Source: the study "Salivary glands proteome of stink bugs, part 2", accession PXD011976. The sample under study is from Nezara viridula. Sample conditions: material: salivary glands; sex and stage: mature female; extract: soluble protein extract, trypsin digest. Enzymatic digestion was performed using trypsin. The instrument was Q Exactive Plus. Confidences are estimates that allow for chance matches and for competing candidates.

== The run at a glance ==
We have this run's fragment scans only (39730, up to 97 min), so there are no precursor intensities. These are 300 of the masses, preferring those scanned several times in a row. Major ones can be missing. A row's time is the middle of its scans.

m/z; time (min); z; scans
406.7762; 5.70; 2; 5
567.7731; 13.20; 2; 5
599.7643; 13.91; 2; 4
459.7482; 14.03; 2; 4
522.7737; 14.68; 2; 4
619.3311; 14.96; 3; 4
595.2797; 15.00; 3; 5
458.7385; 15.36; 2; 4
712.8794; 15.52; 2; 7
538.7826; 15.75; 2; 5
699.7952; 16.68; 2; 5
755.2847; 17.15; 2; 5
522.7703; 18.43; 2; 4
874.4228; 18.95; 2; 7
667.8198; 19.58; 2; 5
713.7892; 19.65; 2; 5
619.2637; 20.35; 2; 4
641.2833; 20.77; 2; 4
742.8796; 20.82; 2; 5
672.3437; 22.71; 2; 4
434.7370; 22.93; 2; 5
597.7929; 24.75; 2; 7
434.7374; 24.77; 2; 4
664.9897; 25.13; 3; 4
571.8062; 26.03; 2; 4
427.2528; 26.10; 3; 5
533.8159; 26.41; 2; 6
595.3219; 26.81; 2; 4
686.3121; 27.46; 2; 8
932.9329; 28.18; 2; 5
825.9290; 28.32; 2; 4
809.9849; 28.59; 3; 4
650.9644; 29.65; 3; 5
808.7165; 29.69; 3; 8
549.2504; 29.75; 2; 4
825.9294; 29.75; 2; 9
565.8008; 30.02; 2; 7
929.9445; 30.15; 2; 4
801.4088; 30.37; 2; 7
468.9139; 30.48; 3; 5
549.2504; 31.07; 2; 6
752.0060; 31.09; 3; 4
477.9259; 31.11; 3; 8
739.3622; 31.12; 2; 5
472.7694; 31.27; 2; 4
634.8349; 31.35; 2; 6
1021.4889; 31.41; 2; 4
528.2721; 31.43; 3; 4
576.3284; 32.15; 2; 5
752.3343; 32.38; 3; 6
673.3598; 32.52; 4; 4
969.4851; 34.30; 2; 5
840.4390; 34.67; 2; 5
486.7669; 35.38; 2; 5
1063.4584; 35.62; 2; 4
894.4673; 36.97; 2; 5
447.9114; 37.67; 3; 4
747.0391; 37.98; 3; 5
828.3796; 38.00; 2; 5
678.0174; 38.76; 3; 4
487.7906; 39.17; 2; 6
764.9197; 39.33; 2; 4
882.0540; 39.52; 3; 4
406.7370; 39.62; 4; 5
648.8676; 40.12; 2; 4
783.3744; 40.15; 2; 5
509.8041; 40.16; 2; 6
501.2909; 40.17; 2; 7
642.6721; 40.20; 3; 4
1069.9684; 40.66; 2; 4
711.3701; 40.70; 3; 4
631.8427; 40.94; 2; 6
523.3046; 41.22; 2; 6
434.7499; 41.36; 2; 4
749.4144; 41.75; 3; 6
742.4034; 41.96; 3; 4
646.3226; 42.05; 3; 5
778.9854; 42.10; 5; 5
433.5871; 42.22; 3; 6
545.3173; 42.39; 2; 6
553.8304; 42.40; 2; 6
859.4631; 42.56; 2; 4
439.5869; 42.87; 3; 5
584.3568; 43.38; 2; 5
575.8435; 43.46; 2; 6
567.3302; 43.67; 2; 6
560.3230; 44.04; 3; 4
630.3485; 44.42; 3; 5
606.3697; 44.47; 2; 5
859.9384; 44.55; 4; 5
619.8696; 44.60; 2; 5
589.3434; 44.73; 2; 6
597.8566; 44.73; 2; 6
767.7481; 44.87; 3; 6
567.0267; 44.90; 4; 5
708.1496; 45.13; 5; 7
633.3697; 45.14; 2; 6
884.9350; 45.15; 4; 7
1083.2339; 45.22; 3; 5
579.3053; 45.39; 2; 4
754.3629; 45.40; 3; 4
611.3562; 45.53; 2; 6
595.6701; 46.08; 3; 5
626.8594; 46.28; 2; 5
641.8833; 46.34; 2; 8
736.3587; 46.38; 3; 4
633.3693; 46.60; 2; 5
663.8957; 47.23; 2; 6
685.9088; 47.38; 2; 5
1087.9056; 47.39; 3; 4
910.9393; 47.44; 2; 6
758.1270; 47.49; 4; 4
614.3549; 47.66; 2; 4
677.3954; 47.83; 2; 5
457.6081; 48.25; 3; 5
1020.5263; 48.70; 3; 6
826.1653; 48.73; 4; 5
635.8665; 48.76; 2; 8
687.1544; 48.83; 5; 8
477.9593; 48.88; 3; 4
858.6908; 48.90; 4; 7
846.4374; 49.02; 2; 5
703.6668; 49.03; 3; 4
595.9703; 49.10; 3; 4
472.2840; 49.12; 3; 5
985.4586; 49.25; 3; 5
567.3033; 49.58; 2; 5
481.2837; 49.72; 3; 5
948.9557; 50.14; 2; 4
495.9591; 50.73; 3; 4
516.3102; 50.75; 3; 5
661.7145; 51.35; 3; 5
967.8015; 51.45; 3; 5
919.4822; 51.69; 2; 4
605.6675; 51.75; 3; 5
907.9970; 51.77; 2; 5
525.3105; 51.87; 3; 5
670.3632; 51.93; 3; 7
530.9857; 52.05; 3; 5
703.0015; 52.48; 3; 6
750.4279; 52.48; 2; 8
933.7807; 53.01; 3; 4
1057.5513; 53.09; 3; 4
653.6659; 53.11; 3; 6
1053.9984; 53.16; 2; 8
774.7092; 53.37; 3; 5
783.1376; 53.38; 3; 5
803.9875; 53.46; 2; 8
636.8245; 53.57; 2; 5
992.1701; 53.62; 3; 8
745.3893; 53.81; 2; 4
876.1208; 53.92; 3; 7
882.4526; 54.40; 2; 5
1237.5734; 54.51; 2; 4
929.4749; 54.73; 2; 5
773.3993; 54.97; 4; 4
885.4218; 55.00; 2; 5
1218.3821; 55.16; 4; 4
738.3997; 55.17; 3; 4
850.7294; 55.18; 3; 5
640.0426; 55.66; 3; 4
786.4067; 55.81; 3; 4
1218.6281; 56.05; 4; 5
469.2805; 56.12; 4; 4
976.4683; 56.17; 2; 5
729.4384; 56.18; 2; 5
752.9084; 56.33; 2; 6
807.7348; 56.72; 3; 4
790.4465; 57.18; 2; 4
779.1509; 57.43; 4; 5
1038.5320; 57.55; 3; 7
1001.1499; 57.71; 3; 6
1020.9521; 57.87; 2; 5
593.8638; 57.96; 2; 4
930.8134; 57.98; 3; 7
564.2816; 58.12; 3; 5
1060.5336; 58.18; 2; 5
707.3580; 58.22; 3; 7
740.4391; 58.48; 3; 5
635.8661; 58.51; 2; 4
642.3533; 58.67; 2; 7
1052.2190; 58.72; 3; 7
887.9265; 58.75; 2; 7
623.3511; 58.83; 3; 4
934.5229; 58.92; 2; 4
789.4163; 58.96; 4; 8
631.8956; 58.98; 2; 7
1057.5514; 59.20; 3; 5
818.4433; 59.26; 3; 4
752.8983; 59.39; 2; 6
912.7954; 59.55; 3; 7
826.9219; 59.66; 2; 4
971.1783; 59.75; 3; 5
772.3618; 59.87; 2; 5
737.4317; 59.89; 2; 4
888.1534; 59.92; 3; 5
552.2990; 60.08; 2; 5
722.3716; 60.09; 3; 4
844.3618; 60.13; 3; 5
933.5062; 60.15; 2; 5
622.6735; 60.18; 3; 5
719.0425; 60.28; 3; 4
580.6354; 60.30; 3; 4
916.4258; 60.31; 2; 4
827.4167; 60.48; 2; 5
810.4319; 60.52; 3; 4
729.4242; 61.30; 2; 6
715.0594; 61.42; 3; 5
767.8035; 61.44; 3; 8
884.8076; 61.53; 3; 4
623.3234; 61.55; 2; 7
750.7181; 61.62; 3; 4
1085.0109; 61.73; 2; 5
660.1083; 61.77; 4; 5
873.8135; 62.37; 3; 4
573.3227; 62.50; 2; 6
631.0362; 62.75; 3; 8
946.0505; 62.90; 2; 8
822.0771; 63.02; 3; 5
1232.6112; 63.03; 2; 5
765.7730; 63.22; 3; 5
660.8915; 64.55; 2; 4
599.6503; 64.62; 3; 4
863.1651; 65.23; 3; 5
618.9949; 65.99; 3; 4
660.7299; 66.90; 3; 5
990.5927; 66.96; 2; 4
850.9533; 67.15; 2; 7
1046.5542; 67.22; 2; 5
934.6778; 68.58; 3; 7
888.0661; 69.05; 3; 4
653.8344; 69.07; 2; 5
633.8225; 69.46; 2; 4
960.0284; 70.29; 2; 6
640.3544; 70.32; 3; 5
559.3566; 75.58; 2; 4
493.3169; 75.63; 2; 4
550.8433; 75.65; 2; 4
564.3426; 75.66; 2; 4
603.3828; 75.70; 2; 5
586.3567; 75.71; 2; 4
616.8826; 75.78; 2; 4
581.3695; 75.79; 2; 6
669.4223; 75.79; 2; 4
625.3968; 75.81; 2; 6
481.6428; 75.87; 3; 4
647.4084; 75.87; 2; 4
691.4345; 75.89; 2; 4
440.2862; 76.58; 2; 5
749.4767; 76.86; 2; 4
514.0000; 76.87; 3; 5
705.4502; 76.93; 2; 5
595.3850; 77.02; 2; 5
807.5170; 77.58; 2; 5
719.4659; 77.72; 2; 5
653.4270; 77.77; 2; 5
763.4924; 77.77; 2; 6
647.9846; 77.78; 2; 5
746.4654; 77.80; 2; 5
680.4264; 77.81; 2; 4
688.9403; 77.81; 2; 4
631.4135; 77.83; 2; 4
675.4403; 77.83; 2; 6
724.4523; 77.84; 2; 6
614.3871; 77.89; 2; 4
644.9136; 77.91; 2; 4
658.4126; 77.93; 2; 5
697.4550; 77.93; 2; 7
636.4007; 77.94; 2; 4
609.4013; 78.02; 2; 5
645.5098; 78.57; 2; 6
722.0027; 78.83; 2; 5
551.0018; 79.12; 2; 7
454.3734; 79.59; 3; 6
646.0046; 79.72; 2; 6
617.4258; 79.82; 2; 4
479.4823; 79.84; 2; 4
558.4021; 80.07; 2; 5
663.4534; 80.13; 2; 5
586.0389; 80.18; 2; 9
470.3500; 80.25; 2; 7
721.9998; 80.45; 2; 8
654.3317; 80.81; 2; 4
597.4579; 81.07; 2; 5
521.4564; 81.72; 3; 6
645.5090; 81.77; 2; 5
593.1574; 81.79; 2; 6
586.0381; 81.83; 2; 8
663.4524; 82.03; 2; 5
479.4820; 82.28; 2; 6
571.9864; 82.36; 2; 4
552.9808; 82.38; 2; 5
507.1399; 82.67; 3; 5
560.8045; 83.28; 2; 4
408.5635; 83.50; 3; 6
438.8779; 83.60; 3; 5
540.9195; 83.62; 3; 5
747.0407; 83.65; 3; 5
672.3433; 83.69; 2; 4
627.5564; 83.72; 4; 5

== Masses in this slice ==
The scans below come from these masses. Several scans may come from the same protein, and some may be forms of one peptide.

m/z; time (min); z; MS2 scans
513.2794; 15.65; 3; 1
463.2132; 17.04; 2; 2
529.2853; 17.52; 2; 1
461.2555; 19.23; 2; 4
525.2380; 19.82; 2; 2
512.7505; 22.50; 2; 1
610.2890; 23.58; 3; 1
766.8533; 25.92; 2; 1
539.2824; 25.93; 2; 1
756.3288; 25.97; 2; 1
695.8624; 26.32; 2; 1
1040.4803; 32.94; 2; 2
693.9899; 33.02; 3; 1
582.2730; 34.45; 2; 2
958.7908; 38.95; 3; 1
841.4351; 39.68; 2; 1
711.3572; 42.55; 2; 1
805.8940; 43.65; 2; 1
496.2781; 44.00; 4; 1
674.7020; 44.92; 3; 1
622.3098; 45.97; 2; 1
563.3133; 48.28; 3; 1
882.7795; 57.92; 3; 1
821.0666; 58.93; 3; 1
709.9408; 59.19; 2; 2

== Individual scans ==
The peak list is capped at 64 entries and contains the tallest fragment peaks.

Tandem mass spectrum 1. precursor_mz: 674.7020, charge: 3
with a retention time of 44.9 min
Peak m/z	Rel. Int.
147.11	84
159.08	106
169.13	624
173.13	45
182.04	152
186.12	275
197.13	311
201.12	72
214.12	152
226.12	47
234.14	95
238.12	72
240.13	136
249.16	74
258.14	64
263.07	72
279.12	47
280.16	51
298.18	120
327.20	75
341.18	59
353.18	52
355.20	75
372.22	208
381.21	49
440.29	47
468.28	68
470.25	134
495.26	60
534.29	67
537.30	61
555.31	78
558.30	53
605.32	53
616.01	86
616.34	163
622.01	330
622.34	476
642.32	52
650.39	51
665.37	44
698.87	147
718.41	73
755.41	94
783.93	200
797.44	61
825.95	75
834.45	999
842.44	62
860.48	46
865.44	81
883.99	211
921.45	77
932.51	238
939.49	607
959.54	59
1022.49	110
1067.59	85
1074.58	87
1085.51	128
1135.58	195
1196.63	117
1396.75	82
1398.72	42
Fragment ions: 834.45 = y15^2; 169.13 = internal PV-CO; 939.49 = y8; 622.34 = y17^3 13C; 622.01 = y17^3; 197.13 = internal PV; 932.51 = y17^2; 883.99 = y16^2; 783.93 = y14^2; 698.87 = y12^2; 240.13 = internal EK-H2O; 470.25 = y8^2; 298.18 = internal PVT; 1196.63 = y10; 159.08 = b2; 234.14 = y2; 755.41 = y6; 1067.59 = y9; 147.11 = y1; 1396.75 = y12; 555.31 = internal PVTGLS; 327.20 = a4; 355.20 = b4; 825.95 = y15-NH3^2; 201.12 = internal VT; 238.12 = b3-H2O; 468.28 = internal IEKP; 534.29 = y9^2; 258.14 = internal EK; 842.44 = y7; 495.26 = y4; 642.32 = y5; 280.16 = internal PVT-H2O; 381.21 = y3; 173.13 = internal VT-CO
Top hit: ASPVTGLSIEKPSLFNFSK (0.99)

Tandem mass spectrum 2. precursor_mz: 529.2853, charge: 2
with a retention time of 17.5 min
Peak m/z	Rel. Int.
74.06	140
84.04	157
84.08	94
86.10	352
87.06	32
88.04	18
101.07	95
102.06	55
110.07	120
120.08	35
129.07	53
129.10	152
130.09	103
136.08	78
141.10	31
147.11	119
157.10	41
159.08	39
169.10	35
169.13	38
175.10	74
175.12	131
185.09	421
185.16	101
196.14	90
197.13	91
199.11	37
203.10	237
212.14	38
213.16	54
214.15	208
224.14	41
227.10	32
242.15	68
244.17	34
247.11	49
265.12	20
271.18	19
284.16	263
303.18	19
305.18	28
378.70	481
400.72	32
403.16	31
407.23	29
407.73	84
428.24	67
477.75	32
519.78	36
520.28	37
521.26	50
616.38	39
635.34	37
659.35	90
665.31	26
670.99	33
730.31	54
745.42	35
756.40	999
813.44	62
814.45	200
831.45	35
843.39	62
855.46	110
Fragment ions: 756.40 = y6; 378.70 = y6^2; 185.09 = b2-H2O; 86.10 = immonium L/I; 284.16 = b3-H2O; 203.10 = b2; 214.15 = internal LQ-CO; 84.04 = immonium E-H2O; 74.06 = a1; 175.12 = y1; 855.46 = y7; 101.07 = immonium Q; 197.13 = internal VP; 659.35 = y5; 175.10 = a2; 242.15 = internal LQ; 428.24 = y7^2; 102.06 = immonium E; 169.13 = internal VP-CO; 520.28 = prec-H2O^2; 199.11 = internal PE-CO; 227.10 = internal PE; 87.06 = immonium N; 303.18 = y2
Top hit: TTVPENLQR (0.98)

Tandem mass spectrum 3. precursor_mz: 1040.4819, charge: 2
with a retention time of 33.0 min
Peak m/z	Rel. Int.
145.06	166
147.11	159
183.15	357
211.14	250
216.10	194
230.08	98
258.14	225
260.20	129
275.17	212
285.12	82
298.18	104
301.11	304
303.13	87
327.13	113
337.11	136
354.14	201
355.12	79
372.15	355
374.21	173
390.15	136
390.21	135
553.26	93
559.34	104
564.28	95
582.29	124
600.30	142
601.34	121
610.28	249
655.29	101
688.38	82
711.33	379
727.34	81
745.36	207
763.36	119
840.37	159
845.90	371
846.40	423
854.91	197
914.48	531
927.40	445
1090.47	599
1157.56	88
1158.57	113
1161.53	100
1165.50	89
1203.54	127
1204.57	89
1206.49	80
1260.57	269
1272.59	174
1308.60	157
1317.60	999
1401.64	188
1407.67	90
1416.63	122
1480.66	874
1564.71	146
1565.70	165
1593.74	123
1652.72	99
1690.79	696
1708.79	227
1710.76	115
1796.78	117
Fragment ions: 1690.79 = y17-H2O; 846.40 = y17-NH3^2; 845.90 = y17-H2O^2; 372.15 = b4; 301.11 = b3; 354.14 = b4-H2O; 854.91 = y17^2; 147.11 = y1; 1308.60 = y13; 1593.74 = y16-H2O; 655.29 = b7-H2O; 1161.53 = y12; 230.08 = b2; 1407.67 = y14; 303.13 = internal SSQ; 285.12 = internal SSQ-H2O; 355.12 = b4-NH3
Top hit: NDAAPGFVFGGSSQPTTDSPK (0.90)

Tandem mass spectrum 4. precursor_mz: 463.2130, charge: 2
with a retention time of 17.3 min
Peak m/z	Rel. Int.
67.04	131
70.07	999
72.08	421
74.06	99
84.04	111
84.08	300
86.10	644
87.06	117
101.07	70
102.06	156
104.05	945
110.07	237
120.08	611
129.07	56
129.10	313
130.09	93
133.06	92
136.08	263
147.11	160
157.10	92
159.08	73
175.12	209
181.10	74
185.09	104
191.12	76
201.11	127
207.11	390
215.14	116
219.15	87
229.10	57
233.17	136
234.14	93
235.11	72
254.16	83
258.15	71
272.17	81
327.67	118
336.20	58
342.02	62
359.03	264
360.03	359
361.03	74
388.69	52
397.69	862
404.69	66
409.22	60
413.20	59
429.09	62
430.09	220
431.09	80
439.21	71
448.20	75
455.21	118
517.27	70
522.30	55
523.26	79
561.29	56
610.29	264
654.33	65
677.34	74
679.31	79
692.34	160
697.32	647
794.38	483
Fragment ions: 70.07 = immonium P; 104.05 = immonium M; 397.69 = y7^2; 697.32 = y6; 120.08 = immonium F; 794.38 = y7; 207.11 = internal SF-CO; 610.29 = y5; 175.12 = y1; 201.11 = a2; 87.06 = immonium N; 185.09 = internal PS; 157.10 = internal PS-CO; 523.26 = y4; 679.31 = y6-H2O; 235.11 = internal SF; 409.22 = y3; 229.10 = b2; 388.69 = y7-H2O^2
Top hit: MPSSNSFR (0.99)

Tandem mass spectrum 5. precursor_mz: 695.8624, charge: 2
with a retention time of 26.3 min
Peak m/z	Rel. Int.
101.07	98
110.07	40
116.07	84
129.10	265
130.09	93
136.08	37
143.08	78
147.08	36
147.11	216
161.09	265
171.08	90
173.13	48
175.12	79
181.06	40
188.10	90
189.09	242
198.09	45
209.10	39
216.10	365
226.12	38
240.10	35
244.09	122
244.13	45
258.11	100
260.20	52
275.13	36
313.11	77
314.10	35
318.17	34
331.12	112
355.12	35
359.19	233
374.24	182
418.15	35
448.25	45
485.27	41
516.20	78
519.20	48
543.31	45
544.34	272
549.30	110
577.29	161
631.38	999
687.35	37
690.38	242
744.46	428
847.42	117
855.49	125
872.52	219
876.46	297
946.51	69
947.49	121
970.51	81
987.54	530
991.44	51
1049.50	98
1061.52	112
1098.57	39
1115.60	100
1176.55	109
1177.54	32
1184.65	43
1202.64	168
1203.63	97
Fragment ions: 631.38 = y6; 987.54 = y9; 744.46 = y7; 216.10 = internal SQ; 544.34 = y5; 129.10 = y1-H2O; 161.09 = a2; 189.09 = b2; 872.52 = y8; 147.11 = y1; 374.24 = y3; 1202.64 = y11; 855.49 = y8-NH3; 244.09 = internal QD; 331.12 = internal SQD; 549.30 = y10-H2O^2; 1115.60 = y10; 258.11 = b3-H2O; 101.07 = immonium Q; 130.09 = y1-NH3; 188.10 = internal SQ-CO; 171.08 = b2-H2O; 970.51 = y9-NH3; 313.11 = internal SQD-H2O; 260.20 = y2; 519.20 = b5; 198.09 = internal SQ-H2O; 485.27 = y9-H2O^2; 1098.57 = y10-NH3; 687.35 = prec-NH3^2; 418.15 = internal SSQD
Top hit: TSSQDQISGLNLK (0.99)

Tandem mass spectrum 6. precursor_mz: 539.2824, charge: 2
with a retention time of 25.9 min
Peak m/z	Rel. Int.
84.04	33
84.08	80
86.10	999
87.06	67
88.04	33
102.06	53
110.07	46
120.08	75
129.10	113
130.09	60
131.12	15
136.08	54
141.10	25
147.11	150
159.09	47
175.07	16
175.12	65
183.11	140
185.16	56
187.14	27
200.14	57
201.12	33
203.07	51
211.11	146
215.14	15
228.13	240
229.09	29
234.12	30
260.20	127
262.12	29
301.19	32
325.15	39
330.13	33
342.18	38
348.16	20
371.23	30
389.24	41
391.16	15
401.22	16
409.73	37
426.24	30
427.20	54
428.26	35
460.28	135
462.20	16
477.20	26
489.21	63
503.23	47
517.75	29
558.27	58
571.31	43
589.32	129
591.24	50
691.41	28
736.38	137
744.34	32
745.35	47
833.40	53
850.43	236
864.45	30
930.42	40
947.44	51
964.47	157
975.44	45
Fragment ions: 86.10 = immonium L/I; 228.13 = b2; 850.43 = y7; 964.47 = y8; 147.11 = y1; 211.11 = b2-NH3; 736.38 = y6; 460.28 = y4; 589.32 = y5; 260.20 = y2; 129.10 = y1-H2O; 84.08 = immonium K-NH3; 120.08 = immonium F; 87.06 = immonium N; 130.09 = y1-NH3; 200.14 = a2; 102.06 = immonium E; 833.40 = y7-NH3; 947.44 = y8-NH3; 571.31 = y5-H2O; 389.24 = y3; 325.15 = b3-NH3; 342.18 = b3; 84.04 = immonium E-H2O; 330.13 = internal EAE; 371.23 = y3-H2O; 234.12 = internal NF-CO; 262.12 = internal NF; 229.09 = internal NN; 477.20 = internal FEAE; 348.16 = internal FEA; 462.20 = internal NFEA; 391.16 = internal NFE
Top hit: LNNFEAEIK (0.99)

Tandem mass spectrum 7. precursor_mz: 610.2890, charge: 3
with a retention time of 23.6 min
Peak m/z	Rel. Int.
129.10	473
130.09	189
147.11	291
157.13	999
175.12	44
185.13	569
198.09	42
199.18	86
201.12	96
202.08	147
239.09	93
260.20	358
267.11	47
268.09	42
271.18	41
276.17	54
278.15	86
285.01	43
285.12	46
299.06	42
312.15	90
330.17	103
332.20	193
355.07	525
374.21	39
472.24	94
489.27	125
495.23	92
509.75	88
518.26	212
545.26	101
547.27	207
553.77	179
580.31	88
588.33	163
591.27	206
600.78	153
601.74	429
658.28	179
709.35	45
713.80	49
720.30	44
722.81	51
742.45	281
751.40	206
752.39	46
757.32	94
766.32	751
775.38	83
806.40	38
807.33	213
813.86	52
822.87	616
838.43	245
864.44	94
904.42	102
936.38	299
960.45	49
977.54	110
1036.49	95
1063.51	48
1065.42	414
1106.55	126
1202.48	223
Fragment ions: 157.13 = a2; 766.32 = y13^2; 822.87 = y14^2; 185.13 = b2; 601.74 = y10^2; 1065.42 = y9; 936.38 = y8; 1202.48 = y10; 807.33 = y7; 591.27 = y5; 658.28 = y11^2; 330.17 = internal ISE; 201.12 = internal IS; 757.32 = y13-H2O^2; 312.15 = internal ISE-H2O; 813.86 = y14-H2O^2; 722.81 = y12^2; 713.80 = y12-H2O^2; 267.11 = internal HE; 175.12 = y1; 720.30 = y6; 374.21 = y3
Top hit: ALISEIHEESEGC[Carbamidomethyl]QAR (0.99)

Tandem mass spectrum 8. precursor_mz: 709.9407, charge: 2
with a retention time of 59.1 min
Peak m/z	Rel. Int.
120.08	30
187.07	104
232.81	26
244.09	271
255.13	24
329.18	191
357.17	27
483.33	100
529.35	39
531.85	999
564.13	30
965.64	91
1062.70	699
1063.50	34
Fragment ions: 531.85 = y10^2; 1062.70 = y10; 244.09 = b3; 329.18 = a4; 187.07 = b2; 483.33 = y9^2; 965.64 = y9; 357.17 = b4
Top hit: GEGLPPLLIVAIAR (0.90)

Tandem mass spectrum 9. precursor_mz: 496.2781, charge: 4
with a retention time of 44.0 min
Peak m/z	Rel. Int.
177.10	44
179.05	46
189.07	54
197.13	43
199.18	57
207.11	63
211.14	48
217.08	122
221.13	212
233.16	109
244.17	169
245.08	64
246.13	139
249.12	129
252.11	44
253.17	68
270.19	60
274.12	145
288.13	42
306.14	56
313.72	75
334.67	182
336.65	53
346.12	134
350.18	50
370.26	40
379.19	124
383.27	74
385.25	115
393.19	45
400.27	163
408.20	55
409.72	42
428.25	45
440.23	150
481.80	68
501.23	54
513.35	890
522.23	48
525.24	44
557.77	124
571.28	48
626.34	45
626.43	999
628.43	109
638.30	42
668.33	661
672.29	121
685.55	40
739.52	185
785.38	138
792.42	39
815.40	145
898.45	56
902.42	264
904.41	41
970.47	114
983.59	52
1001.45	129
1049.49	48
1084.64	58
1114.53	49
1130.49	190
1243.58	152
Fragment ions: 626.43 = y5; 513.35 = y4; 739.52 = y6; 244.17 = y2; 400.27 = y3; 1243.58 = b10; 274.12 = b2; 246.13 = a2; 785.38 = b6; 346.12 = internal TDE; 557.77 = b9^2; 217.08 = internal TD; 313.72 = y5^2; 383.27 = internal ILR; 245.08 = internal DE; 270.19 = internal LR; 1084.64 = y9; 898.45 = b7; 983.59 = y8; 1114.53 = b9; 393.19 = b6^2; 252.11 = internal NH; 638.30 = b5; 370.26 = y6^2
Top hit: IC[Carbamidomethyl]LNHFITDEIILRPK (0.99)

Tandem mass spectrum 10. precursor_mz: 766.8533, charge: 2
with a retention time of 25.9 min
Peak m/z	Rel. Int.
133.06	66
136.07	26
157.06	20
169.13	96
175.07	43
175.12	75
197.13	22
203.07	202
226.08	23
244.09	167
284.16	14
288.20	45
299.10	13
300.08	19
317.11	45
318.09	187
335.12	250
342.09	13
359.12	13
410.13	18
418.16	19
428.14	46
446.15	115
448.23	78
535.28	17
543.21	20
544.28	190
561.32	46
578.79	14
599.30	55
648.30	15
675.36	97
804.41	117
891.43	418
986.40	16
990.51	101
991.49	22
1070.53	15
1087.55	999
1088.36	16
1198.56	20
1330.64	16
Fragment ions: 1087.55 = y9; 891.43 = y7; 203.07 = b2; 544.28 = y9^2; 318.09 = b3; 244.09 = internal DQ; 804.41 = y6; 446.15 = b4; 990.51 = y8; 675.36 = y5; 169.13 = internal PV-CO; 448.23 = y3; 175.12 = y1; 599.30 = y10-H2O^2; 561.32 = y4; 428.14 = b4-H2O; 288.20 = y2; 175.07 = a2; 197.13 = internal PV; 543.21 = b5; 300.08 = b3-H2O; 418.16 = a4; 535.28 = y9-H2O^2; 1330.64 = y11; 1070.53 = y9-NH3; 284.16 = internal PVS; 359.12 = internal DDQ
Top hit: SDDQPVSENLC[Carbamidomethyl]IR (0.99)

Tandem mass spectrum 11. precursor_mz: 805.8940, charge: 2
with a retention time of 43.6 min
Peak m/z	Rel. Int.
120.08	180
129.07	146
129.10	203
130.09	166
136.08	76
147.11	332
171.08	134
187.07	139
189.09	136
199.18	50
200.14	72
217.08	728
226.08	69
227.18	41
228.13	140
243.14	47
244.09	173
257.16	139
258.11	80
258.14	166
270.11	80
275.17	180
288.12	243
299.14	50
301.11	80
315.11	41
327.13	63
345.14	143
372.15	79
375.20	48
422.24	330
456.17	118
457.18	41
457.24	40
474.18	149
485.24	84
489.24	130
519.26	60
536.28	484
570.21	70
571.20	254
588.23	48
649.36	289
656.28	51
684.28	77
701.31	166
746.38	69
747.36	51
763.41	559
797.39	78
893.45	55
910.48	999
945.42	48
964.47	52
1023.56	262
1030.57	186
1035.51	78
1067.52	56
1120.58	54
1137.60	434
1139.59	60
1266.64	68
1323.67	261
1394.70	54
Fragment ions: 910.48 = y7; 217.08 = b2; 763.41 = y6; 536.28 = y4; 1137.60 = y9; 147.11 = y1; 422.24 = y3; 649.36 = y5; 1023.56 = y8; 1323.67 = y11; 571.20 = b6-NH3; 288.12 = b3; 129.10 = y1-H2O; 120.08 = immonium F; 275.17 = y2; 244.09 = internal EN; 258.14 = y2-NH3; 130.09 = y1-NH3; 701.31 = b7; 474.18 = b5; 129.07 = internal AG; 345.14 = b4; 228.13 = internal NL; 187.07 = internal DA; 257.16 = y2-H2O; 189.09 = a2; 489.24 = internal NLFN; 456.17 = b5-H2O; 270.11 = b3-H2O; 258.11 = internal AGE; 301.11 = internal GEN; 372.15 = internal AGEN; 684.28 = b7-NH3; 200.14 = internal NL-CO; 570.21 = b6-H2O; 746.38 = y6-NH3; 226.08 = internal EN-H2O; 1266.64 = y10; 327.13 = b4-H2O; 519.26 = y4-NH3; 893.45 = y7-NH3; 1120.58 = y9-NH3; 1394.70 = y12; 375.20 = internal NLF; 588.23 = b6
Top hit: TDAGENLFNLNFQK (0.99)

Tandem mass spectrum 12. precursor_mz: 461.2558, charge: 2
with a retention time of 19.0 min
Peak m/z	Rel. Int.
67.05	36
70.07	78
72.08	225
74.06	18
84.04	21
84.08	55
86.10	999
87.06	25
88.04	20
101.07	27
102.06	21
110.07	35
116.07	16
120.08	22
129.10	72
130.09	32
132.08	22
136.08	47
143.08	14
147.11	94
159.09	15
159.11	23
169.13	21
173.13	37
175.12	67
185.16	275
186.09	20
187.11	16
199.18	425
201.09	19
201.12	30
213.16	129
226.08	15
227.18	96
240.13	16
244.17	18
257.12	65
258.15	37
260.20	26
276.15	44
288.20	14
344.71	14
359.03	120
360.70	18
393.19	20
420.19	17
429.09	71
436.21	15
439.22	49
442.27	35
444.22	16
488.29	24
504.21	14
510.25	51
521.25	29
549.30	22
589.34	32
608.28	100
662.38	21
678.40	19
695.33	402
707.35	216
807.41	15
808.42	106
Fragment ions: 86.10 = immonium L/I; 199.18 = a2; 695.33 = y6; 808.42 = y7; 227.18 = b2; 147.11 = y1; 129.10 = y1-H2O; 257.12 = internal GQA; 84.08 = immonium K-NH3; 510.25 = y4; 439.22 = y3; 136.08 = immonium Y; 276.15 = y2; 258.15 = y2-H2O; 130.09 = y1-NH3; 101.07 = immonium Q; 102.06 = immonium E; 84.04 = immonium E-H2O; 186.09 = internal GQ; 420.19 = internal GQAY
Top hit: LLGQAYEK (0.99)

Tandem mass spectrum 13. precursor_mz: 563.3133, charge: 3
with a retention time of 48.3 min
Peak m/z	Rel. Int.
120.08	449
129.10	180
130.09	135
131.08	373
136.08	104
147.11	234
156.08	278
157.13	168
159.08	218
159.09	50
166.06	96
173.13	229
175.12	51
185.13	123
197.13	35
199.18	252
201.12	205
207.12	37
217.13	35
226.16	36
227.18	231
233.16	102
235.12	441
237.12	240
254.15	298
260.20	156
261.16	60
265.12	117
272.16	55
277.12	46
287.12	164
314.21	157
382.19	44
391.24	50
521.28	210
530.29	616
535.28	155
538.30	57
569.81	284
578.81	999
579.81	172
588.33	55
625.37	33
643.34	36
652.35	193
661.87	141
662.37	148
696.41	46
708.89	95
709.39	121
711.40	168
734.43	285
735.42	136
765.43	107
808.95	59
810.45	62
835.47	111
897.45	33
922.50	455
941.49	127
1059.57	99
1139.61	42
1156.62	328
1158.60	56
Fragment ions: 578.81 = y10^2; 530.29 = y9^2; 922.50 = y8; 120.08 = immonium F; 235.12 = internal PH; 131.08 = a2; 1156.62 = y10; 254.15 = b3-H2O; 734.43 = y6; 569.81 = y10-H2O^2; 199.18 = internal LL-CO; 147.11 = y1; 227.18 = internal LL; 173.13 = internal SL-CO; 159.08 = b2; 521.28 = y4-NH3; 201.12 = internal SL; 652.35 = y11^2; 129.10 = y1-H2O; 314.21 = internal SLL; 260.20 = y2; 130.09 = y1-NH3; 709.39 = y12^2 13C; 835.47 = y7; 765.43 = y13^2; 233.16 = internal LF-CO; 1059.57 = y9; 708.89 = y12^2; 261.16 = internal LF; 808.95 = y14^2; 538.30 = y4; 272.16 = b3; 391.24 = y3; 382.19 = internal FPH; 207.12 = internal PH-CO; 643.34 = y11-H2O^2; 197.13 = internal PV
Top hit: ASLLFPHSTPVFMLK (0.99)

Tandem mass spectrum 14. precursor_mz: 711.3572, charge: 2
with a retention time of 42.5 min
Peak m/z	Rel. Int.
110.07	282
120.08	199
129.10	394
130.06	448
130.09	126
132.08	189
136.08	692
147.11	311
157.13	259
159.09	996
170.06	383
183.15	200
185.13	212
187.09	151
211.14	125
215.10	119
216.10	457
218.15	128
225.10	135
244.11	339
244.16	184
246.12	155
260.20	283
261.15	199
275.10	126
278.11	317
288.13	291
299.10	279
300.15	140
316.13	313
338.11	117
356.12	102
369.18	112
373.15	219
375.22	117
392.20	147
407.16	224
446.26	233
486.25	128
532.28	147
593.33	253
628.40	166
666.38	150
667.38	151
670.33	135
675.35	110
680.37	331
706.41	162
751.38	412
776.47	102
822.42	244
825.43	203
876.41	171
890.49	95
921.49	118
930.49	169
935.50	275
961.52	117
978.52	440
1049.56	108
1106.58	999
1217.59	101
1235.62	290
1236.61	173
Fragment ions: 1106.58 = y11; 159.09 = immonium W; 978.52 = y9; 129.10 = y1-H2O; 316.13 = b2; 147.11 = y1; 288.13 = a2; 1235.62 = y12; 260.20 = y2; 593.33 = y5; 446.26 = y4; 373.15 = b3; 120.08 = immonium F; 706.41 = y6; 300.15 = internal ADI; 130.09 = y1-NH3; 921.49 = y8; 375.22 = y3; 1049.56 = y10
Top hit: WEGAGSQLFADIK (0.99)

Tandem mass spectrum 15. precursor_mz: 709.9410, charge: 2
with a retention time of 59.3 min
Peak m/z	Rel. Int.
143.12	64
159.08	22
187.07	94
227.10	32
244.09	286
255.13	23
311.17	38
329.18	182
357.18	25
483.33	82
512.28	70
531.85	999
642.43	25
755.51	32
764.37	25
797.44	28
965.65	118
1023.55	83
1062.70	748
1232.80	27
The same precursor as scan 8 and at about the same time. The peaks in common include scan 8's b2, b3, b4, y9, y9^2, y10 and y10^2.
Fragment ions: 531.85 = y10^2; 1062.70 = y10; 244.09 = b3; 329.18 = a4; 965.65 = y9; 187.07 = b2; 483.33 = y9^2; 755.51 = y7; 1232.80 = y12; 642.43 = y6; 357.18 = b4; 159.08 = a2
Top hit: GEGLPPLLIVAIAR (0.90)

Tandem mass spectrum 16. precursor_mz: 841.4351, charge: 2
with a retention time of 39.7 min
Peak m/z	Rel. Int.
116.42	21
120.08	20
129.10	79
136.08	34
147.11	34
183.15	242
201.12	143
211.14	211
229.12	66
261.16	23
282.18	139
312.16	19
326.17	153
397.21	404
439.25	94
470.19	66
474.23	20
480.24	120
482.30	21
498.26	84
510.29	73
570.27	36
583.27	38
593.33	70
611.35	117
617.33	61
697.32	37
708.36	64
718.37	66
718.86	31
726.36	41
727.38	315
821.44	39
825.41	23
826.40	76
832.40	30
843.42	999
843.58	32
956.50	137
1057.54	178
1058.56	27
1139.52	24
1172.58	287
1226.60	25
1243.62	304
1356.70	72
Fragment ions: 843.42 = y7; 397.21 = internal PLAD; 727.38 = y13^2; 1243.62 = y11; 1172.58 = y10; 183.15 = internal LP-CO; 211.14 = internal LP; 1057.54 = y9; 326.17 = b3; 201.12 = a2; 282.18 = internal PLA; 956.50 = y8; 439.25 = b4; 498.26 = internal PLADT; 129.10 = y1-H2O; 826.40 = y7-NH3; 510.29 = b5; 1356.70 = y12; 229.12 = b2; 718.37 = y13-H2O^2; 708.36 = b7-H2O; 617.33 = y5; 726.36 = b7; 821.44 = b8-H2O; 583.27 = internal PENEL; 697.32 = internal PENELN; 147.11 = y1; 718.86 = y13-NH3^2; 1226.60 = y11-NH3; 261.16 = y2; 825.41 = y7-H2O; 482.30 = a5
Top hit: DLPLADTIPENELNK (0.99)

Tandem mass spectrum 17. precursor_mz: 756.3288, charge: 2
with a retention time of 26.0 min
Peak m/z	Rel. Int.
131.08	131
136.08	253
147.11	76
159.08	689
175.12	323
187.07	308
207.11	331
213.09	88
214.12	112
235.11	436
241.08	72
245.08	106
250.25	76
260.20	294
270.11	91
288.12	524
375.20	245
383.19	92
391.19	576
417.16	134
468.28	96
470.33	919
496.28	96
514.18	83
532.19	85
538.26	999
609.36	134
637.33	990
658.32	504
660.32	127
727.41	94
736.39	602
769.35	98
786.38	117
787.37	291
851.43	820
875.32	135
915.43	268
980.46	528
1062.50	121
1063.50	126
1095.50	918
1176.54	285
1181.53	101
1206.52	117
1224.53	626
Fragment ions: 538.26 = y4; 637.33 = y5; 1095.50 = y9; 851.43 = y7; 159.08 = b2; 1224.53 = y10; 736.39 = y6; 391.19 = y3; 980.46 = y8; 288.12 = b3; 235.11 = internal FS; 207.11 = internal FS-CO; 175.12 = y1; 187.07 = internal GE; 875.32 = b8; 417.16 = b4; 131.08 = a2; 1206.52 = y10-H2O; 245.08 = internal ED; 270.11 = b3-H2O; 532.19 = b5; 514.18 = b5-H2O
Top hit: TGEEDEDVVFSER (0.99)

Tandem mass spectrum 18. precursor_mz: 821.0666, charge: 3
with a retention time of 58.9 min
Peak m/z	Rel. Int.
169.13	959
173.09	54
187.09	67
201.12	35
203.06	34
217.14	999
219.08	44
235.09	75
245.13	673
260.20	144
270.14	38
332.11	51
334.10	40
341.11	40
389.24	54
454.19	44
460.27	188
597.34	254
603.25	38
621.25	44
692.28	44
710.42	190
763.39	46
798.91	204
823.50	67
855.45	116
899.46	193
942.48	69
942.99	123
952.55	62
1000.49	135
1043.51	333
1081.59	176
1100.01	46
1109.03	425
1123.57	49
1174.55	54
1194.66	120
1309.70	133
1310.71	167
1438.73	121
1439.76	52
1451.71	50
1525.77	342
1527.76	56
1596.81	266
Fragment ions: 217.14 = a2; 245.13 = b2; 1109.03 = y20^2; 1525.77 = y13; 1043.51 = y19^2; 1596.81 = y14; 597.34 = y5; 798.91 = y14^2; 710.42 = y6; 460.27 = y4; 1081.59 = y9; 1310.71 = y11 13C; 260.20 = y2; 1309.70 = y11; 1438.73 = y12; 1194.66 = y10; 855.45 = y15^2; 942.48 = y17^2; 823.50 = y7; 952.55 = y8; 1174.55 = y21^2; 389.24 = y3; 332.11 = internal SED; 763.39 = y13^2; 1100.01 = y20-H2O^2; 219.08 = internal MS; 334.10 = internal MSD; 201.12 = internal SL; 203.06 = internal SD
Top hit: LMMSDSSLASEDLEELLHAELK (0.99)

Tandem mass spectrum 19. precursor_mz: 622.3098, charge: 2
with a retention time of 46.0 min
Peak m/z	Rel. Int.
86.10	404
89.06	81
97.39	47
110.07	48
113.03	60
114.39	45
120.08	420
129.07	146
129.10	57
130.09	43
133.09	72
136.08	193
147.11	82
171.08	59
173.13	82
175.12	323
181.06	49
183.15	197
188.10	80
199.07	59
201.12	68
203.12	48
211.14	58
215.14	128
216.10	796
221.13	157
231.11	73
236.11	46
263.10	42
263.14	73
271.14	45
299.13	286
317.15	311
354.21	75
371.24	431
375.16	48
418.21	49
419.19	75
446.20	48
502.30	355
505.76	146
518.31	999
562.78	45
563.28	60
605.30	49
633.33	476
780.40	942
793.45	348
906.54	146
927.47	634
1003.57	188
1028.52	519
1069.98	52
Fragment ions: 518.31 = y4; 780.40 = y6; 216.10 = b2; 927.47 = y7; 1028.52 = y8; 633.33 = y5; 371.24 = y3; 120.08 = immonium F; 175.12 = y1; 317.15 = b3; 299.13 = b3-H2O; 505.76 = y8-H2O^2; 188.10 = a2; 354.21 = y3-NH3; 563.28 = y9-H2O^2 13C; 199.07 = b2-NH3; 446.20 = b4-H2O; 562.78 = y9-H2O^2; 263.10 = internal FD
Top hit: TNTFFDFPVR (0.99)

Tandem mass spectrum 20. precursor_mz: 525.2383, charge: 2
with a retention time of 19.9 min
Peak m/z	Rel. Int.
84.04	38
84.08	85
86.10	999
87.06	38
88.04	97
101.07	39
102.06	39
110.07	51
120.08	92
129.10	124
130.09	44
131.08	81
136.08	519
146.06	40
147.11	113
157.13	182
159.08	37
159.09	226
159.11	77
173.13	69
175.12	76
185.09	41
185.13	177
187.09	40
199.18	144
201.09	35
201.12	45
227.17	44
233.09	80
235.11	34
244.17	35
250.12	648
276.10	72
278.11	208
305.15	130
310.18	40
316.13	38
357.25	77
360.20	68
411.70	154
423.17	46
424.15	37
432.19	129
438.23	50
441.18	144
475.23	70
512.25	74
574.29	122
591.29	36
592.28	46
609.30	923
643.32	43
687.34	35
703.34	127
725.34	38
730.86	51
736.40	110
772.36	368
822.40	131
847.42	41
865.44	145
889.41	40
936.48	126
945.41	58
Fragment ions: no ion series assigned
Top hit: not identified
A peptide near this m/z would explain some peaks: SAWEVDQGR (2+), giving 159.08 = b2; 175.12 = y1; 360.20 = y3; 475.23 = y4; 574.29 = y5; 703.34 = y6; 889.41 = y7

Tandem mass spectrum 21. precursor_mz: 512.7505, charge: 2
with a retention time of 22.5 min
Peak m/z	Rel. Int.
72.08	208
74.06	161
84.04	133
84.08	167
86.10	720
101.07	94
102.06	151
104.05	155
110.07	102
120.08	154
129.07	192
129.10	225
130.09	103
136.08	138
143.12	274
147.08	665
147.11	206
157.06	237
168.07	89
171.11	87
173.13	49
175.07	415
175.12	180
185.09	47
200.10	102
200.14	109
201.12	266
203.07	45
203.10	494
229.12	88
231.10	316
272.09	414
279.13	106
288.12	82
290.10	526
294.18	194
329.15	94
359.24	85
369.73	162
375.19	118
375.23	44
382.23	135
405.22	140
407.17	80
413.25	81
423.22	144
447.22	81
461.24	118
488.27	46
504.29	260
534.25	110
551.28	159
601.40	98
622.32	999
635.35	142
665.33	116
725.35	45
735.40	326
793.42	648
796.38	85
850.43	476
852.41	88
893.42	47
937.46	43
Fragment ions: 622.32 = y5; 86.10 = immonium L/I; 147.08 = a2; 290.10 = b3; 850.43 = y7; 175.07 = b2; 272.09 = b3-H2O; 735.40 = y6; 201.12 = internal DI-CO; 157.06 = b2-H2O; 129.10 = y1-H2O; 147.11 = y1; 294.18 = y2; 84.08 = immonium K-NH3; 551.28 = y4; 120.08 = immonium F; 102.06 = immonium E; 423.22 = y3; 405.22 = y3-H2O; 84.04 = immonium E-H2O; 534.25 = y4-NH3; 130.09 = y1-NH3; 200.10 = internal AQ; 329.15 = internal AQE; 101.07 = immonium Q; 229.12 = internal DI; 203.07 = internal SD; 937.46 = y8
Top hit: SSDIAQEFK (0.99)

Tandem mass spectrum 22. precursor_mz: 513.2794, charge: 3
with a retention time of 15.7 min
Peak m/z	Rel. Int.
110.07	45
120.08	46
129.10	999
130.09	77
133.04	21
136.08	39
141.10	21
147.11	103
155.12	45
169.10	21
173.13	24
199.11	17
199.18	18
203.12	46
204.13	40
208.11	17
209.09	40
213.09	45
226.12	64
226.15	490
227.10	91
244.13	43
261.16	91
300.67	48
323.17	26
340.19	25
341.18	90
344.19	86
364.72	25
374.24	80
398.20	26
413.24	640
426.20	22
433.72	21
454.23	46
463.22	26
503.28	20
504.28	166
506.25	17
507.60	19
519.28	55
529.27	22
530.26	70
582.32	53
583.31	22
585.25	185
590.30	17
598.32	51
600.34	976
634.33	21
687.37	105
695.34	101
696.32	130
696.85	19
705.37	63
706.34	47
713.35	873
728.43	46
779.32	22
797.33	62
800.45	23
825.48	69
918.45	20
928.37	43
Fragment ions: 129.10 = y1-H2O; 600.34 = y5; 713.35 = b7; 413.24 = y7^2; 226.15 = b2; 585.25 = internal PDGSLD; 696.32 = b7-NH3; 147.11 = y1; 695.34 = b7-H2O; 261.16 = y2; 227.10 = internal PE; 341.18 = b3; 374.24 = y3; 130.09 = y1-NH3; 825.48 = y7; 705.37 = y13^2; 582.32 = y5-H2O; 598.32 = b6; 300.67 = y5^2; 728.43 = y6; 454.23 = internal PEIN; 213.09 = internal PD; 244.13 = y2-NH3; 209.09 = internal PE-H2O; 323.17 = b3-H2O; 398.20 = b4; 340.19 = internal PEI; 364.72 = y6^2; 583.31 = y5-NH3; 503.28 = y4; 696.85 = y13-NH3^2; 507.60 = prec-NH3^3; 199.11 = internal PE-CO
Top hit: KPDGSLDPKPEINK (0.99)

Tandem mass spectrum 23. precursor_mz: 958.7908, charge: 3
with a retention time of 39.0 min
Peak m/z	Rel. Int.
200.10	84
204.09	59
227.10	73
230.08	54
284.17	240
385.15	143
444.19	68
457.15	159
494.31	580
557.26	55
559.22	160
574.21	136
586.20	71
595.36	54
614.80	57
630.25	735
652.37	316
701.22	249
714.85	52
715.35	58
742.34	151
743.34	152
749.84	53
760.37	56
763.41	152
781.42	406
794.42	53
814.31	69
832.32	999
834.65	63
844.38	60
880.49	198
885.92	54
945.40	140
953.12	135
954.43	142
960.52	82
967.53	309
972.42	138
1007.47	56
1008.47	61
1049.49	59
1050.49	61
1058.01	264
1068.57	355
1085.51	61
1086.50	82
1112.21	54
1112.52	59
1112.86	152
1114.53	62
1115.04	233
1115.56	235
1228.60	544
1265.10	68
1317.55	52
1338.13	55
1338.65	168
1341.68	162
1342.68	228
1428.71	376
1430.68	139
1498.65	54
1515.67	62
Fragment ions: 630.25 = b6-NH3; 494.31 = y4; 1228.60 = y11; 781.42 = y7; 1428.71 = y13; 1068.57 = y10; 652.37 = y6; 967.53 = y9; 1058.01 = y19^2; 284.17 = y2; 1342.68 = y12 13C; 880.49 = y8; 1341.68 = y12; 559.22 = b5-NH3; 763.41 = y7-H2O; 743.34 = b7-NH3; 742.34 = b7-H2O; 953.12 = prec-NH3^3; 200.10 = b2; 1086.50 = b10-H2O; 444.19 = b4-H2O; 1515.67 = b14-H2O; 1114.53 = y20^2; 844.38 = b8-NH3; 1049.49 = y19-NH3^2; 715.35 = y13^2 13C; 614.80 = y11^2; 760.37 = b7; 1007.47 = y18^2; 1338.13 = y24^2; 885.92 = y16^2; 595.36 = y5; 230.08 = internal DN; 714.85 = y13^2
Top hit: QAFDNALTNENDLSLC[Carbamidomethyl]TSVEGTPIHK (0.99)

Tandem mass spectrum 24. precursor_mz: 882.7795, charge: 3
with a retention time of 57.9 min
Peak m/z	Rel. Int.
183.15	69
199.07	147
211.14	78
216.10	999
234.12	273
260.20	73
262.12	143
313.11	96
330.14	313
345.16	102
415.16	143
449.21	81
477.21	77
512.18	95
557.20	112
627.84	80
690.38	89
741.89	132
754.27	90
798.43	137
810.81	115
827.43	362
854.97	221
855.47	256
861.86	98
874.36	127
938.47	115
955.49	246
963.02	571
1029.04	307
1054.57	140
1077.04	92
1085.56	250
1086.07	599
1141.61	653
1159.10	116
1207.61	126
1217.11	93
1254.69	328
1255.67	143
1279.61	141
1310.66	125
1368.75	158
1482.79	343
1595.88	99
Fragment ions: 216.10 = b2; 1141.61 = y10; 1086.07 = y19^2 13C; 963.02 = y17^2; 827.43 = y7; 1482.79 = y13; 1254.69 = y11; 330.14 = b3; 234.12 = internal NF-CO; 855.47 = y15^2 13C; 1085.56 = y19^2; 955.49 = y8; 854.97 = y15^2; 199.07 = b2-NH3; 262.12 = internal NF; 1054.57 = y9; 798.43 = y14^2; 741.89 = y13^2; 1207.61 = y21-NH3^2; 1159.10 = y20^2; 938.47 = y8-NH3; 1595.88 = y14; 313.11 = b3-NH3; 1077.04 = y19-NH3^2; 690.38 = y6; 449.21 = a4; 627.84 = y11^2; 477.21 = b4; 260.20 = y2
Top hit: TNNFNMSELIDLLSVQHSTNQLK (0.99)

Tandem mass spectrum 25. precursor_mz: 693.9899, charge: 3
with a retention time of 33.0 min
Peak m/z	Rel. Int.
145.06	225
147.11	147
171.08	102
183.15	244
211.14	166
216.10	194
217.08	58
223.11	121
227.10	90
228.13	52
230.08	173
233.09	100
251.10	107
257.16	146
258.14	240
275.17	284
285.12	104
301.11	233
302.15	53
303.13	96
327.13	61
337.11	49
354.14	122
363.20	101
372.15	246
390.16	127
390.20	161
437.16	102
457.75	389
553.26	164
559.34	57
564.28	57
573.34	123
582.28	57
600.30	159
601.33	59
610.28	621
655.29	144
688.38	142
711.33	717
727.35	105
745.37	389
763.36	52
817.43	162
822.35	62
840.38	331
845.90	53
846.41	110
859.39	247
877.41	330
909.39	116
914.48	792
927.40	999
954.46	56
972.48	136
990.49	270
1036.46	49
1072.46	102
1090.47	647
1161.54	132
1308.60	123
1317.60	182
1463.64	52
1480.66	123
The same neutral mass as scan 3, at another charge and at about the same time. Shared peaks include scan 3's b2, b3, b4, y1, y12 and y13.
Fragment ions: 745.37 = y7; 372.15 = b4; 301.11 = b3; 1317.60 = b14-H2O; 230.08 = b2; 147.11 = y1; 655.29 = b7-H2O; 1161.54 = y12; 1308.60 = y13; 354.14 = b4-H2O; 846.41 = y17-NH3^2; 845.90 = y17-H2O^2
Top hit: NDAAPGFVFGGSSQPTTDSPK (0.90)

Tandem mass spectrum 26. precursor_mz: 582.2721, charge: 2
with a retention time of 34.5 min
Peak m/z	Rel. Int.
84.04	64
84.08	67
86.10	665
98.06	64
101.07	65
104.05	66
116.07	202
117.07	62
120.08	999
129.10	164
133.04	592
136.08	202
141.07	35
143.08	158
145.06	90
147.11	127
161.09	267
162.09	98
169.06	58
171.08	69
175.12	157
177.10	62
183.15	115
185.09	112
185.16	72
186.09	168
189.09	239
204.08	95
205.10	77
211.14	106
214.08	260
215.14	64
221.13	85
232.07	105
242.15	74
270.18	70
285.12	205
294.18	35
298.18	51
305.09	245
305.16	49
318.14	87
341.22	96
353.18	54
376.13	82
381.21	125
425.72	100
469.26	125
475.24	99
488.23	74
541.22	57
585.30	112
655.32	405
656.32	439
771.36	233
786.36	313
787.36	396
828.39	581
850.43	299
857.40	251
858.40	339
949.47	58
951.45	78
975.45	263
Fragment ions: 120.08 = immonium F; 828.39 = y8; 161.09 = a2; 975.45 = y9; 189.09 = b2; 771.36 = y7; 129.10 = y1-H2O; 147.11 = y1; 381.21 = y3; 585.30 = y5; 318.14 = b3-H2O; 488.23 = y9^2; 171.08 = b2-H2O; 84.08 = immonium K-NH3; 84.04 = immonium E-H2O; 294.18 = y2
Top hit: STFGGEGFSFK (0.98)

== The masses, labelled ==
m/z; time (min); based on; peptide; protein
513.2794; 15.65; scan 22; KPDGSLDPKPEINK; RanBP2-type domain-containing protein (A0A9P0HI04)
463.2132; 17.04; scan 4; MPSSNSFR; RanBP2-type domain-containing protein (A0A9P0HI04)
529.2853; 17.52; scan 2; TTVPENLQR; RanBP2-type domain-containing protein (A0A9P0HI04)
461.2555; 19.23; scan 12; LLGQAYEK; RanBP2-type domain-containing protein (A0A9P0HI04)
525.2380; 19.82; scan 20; not assigned; -
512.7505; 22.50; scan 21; SSDIAQEFK; RanBP2-type domain-containing protein (A0A9P0HI04)
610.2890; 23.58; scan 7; ALISEIHEESEGC[Carbamidomethyl]QAR; RanBP2-type domain-containing protein (A0A9P0HI04)
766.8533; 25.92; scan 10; SDDQPVSENLC[Carbamidomethyl]IR; RanBP2-type domain-containing protein (A0A9P0HI04)
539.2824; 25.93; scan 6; LNNFEAEIK; RanBP2-type domain-containing protein (A0A9P0HI04)
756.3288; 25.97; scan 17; TGEEDEDVVFSER; RanBP2-type domain-containing protein (A0A9P0HI04)
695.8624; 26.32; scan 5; TSSQDQISGLNLK; RanBP2-type domain-containing protein (A0A9P0HI04)
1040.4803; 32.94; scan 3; NDAAPGFVFGGSSQPTTDSPK; RanBP2-type domain-containing protein (A0A9P0HI04)
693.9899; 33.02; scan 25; NDAAPGFVFGGSSQPTTDSPK; RanBP2-type domain-containing protein (A0A9P0HI04)
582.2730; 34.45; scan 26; STFGGEGFSFK; RanBP2-type domain-containing protein (A0A9P0HI04)
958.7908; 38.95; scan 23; QAFDNALTNENDLSLC[Carbamidomethyl]TSVEGTPIHK; RanBP2-type domain-containing protein (A0A9P0HI04)
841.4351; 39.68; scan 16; DLPLADTIPENELNK; RanBP2-type domain-containing protein (A0A9P0HI04)
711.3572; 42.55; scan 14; WEGAGSQLFADIK; RanBP2-type domain-containing protein (A0A9P0HI04)
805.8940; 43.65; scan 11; TDAGENLFNLNFQK; RanBP2-type domain-containing protein (A0A9P0HI04)
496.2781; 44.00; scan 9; IC[Carbamidomethyl]LNHFITDEIILRPK; RanBP2-type domain-containing protein (A0A9P0HI04)
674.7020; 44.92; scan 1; ASPVTGLSIEKPSLFNFSK; RanBP2-type domain-containing protein (A0A9P0HI04)
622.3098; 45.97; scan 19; TNTFFDFPVR; RanBP2-type domain-containing protein (A0A9P0HI04)
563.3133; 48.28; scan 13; ASLLFPHSTPVFMLK; RanBP2-type domain-containing protein (A0A9P0HI04)
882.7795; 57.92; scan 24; TNNFNMSELIDLLSVQHSTNQLK; RanBP2-type domain-containing protein (A0A9P0HI04)
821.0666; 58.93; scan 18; LMMSDSSLASEDLEELLHAELK; RanBP2-type domain-containing protein (A0A9P0HI04)
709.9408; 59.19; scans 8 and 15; GEGLPPLLIVAIAR; RanBP2-type domain-containing protein (A0A9P0HI04)

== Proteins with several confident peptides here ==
- Scans 1, 2, 3, 4, 5, 6, 7, 8, 9, 10, 11, 12, 13, 14, 15, 16, 17, 18, 19, 21, 22, 23, 24, 25 and 26: 23 peptides of RanBP2-type domain-containing protein (NEZAVI_LOCUS11291, A0A9P0HI04). These scans cover residues 65-72, 123-137, 140-161, 423-430, 584-597, 603-618, 645-654, 831-853, 886-894, 1239-1262, 1403-1416, 1502-1520, 1549-1562, 1572-1584, 1635-1655, 1822-1837, 1865-1899, 2072-2082, 2118-2130, 2173-2185 and 2259-2271 of its 2299 residues.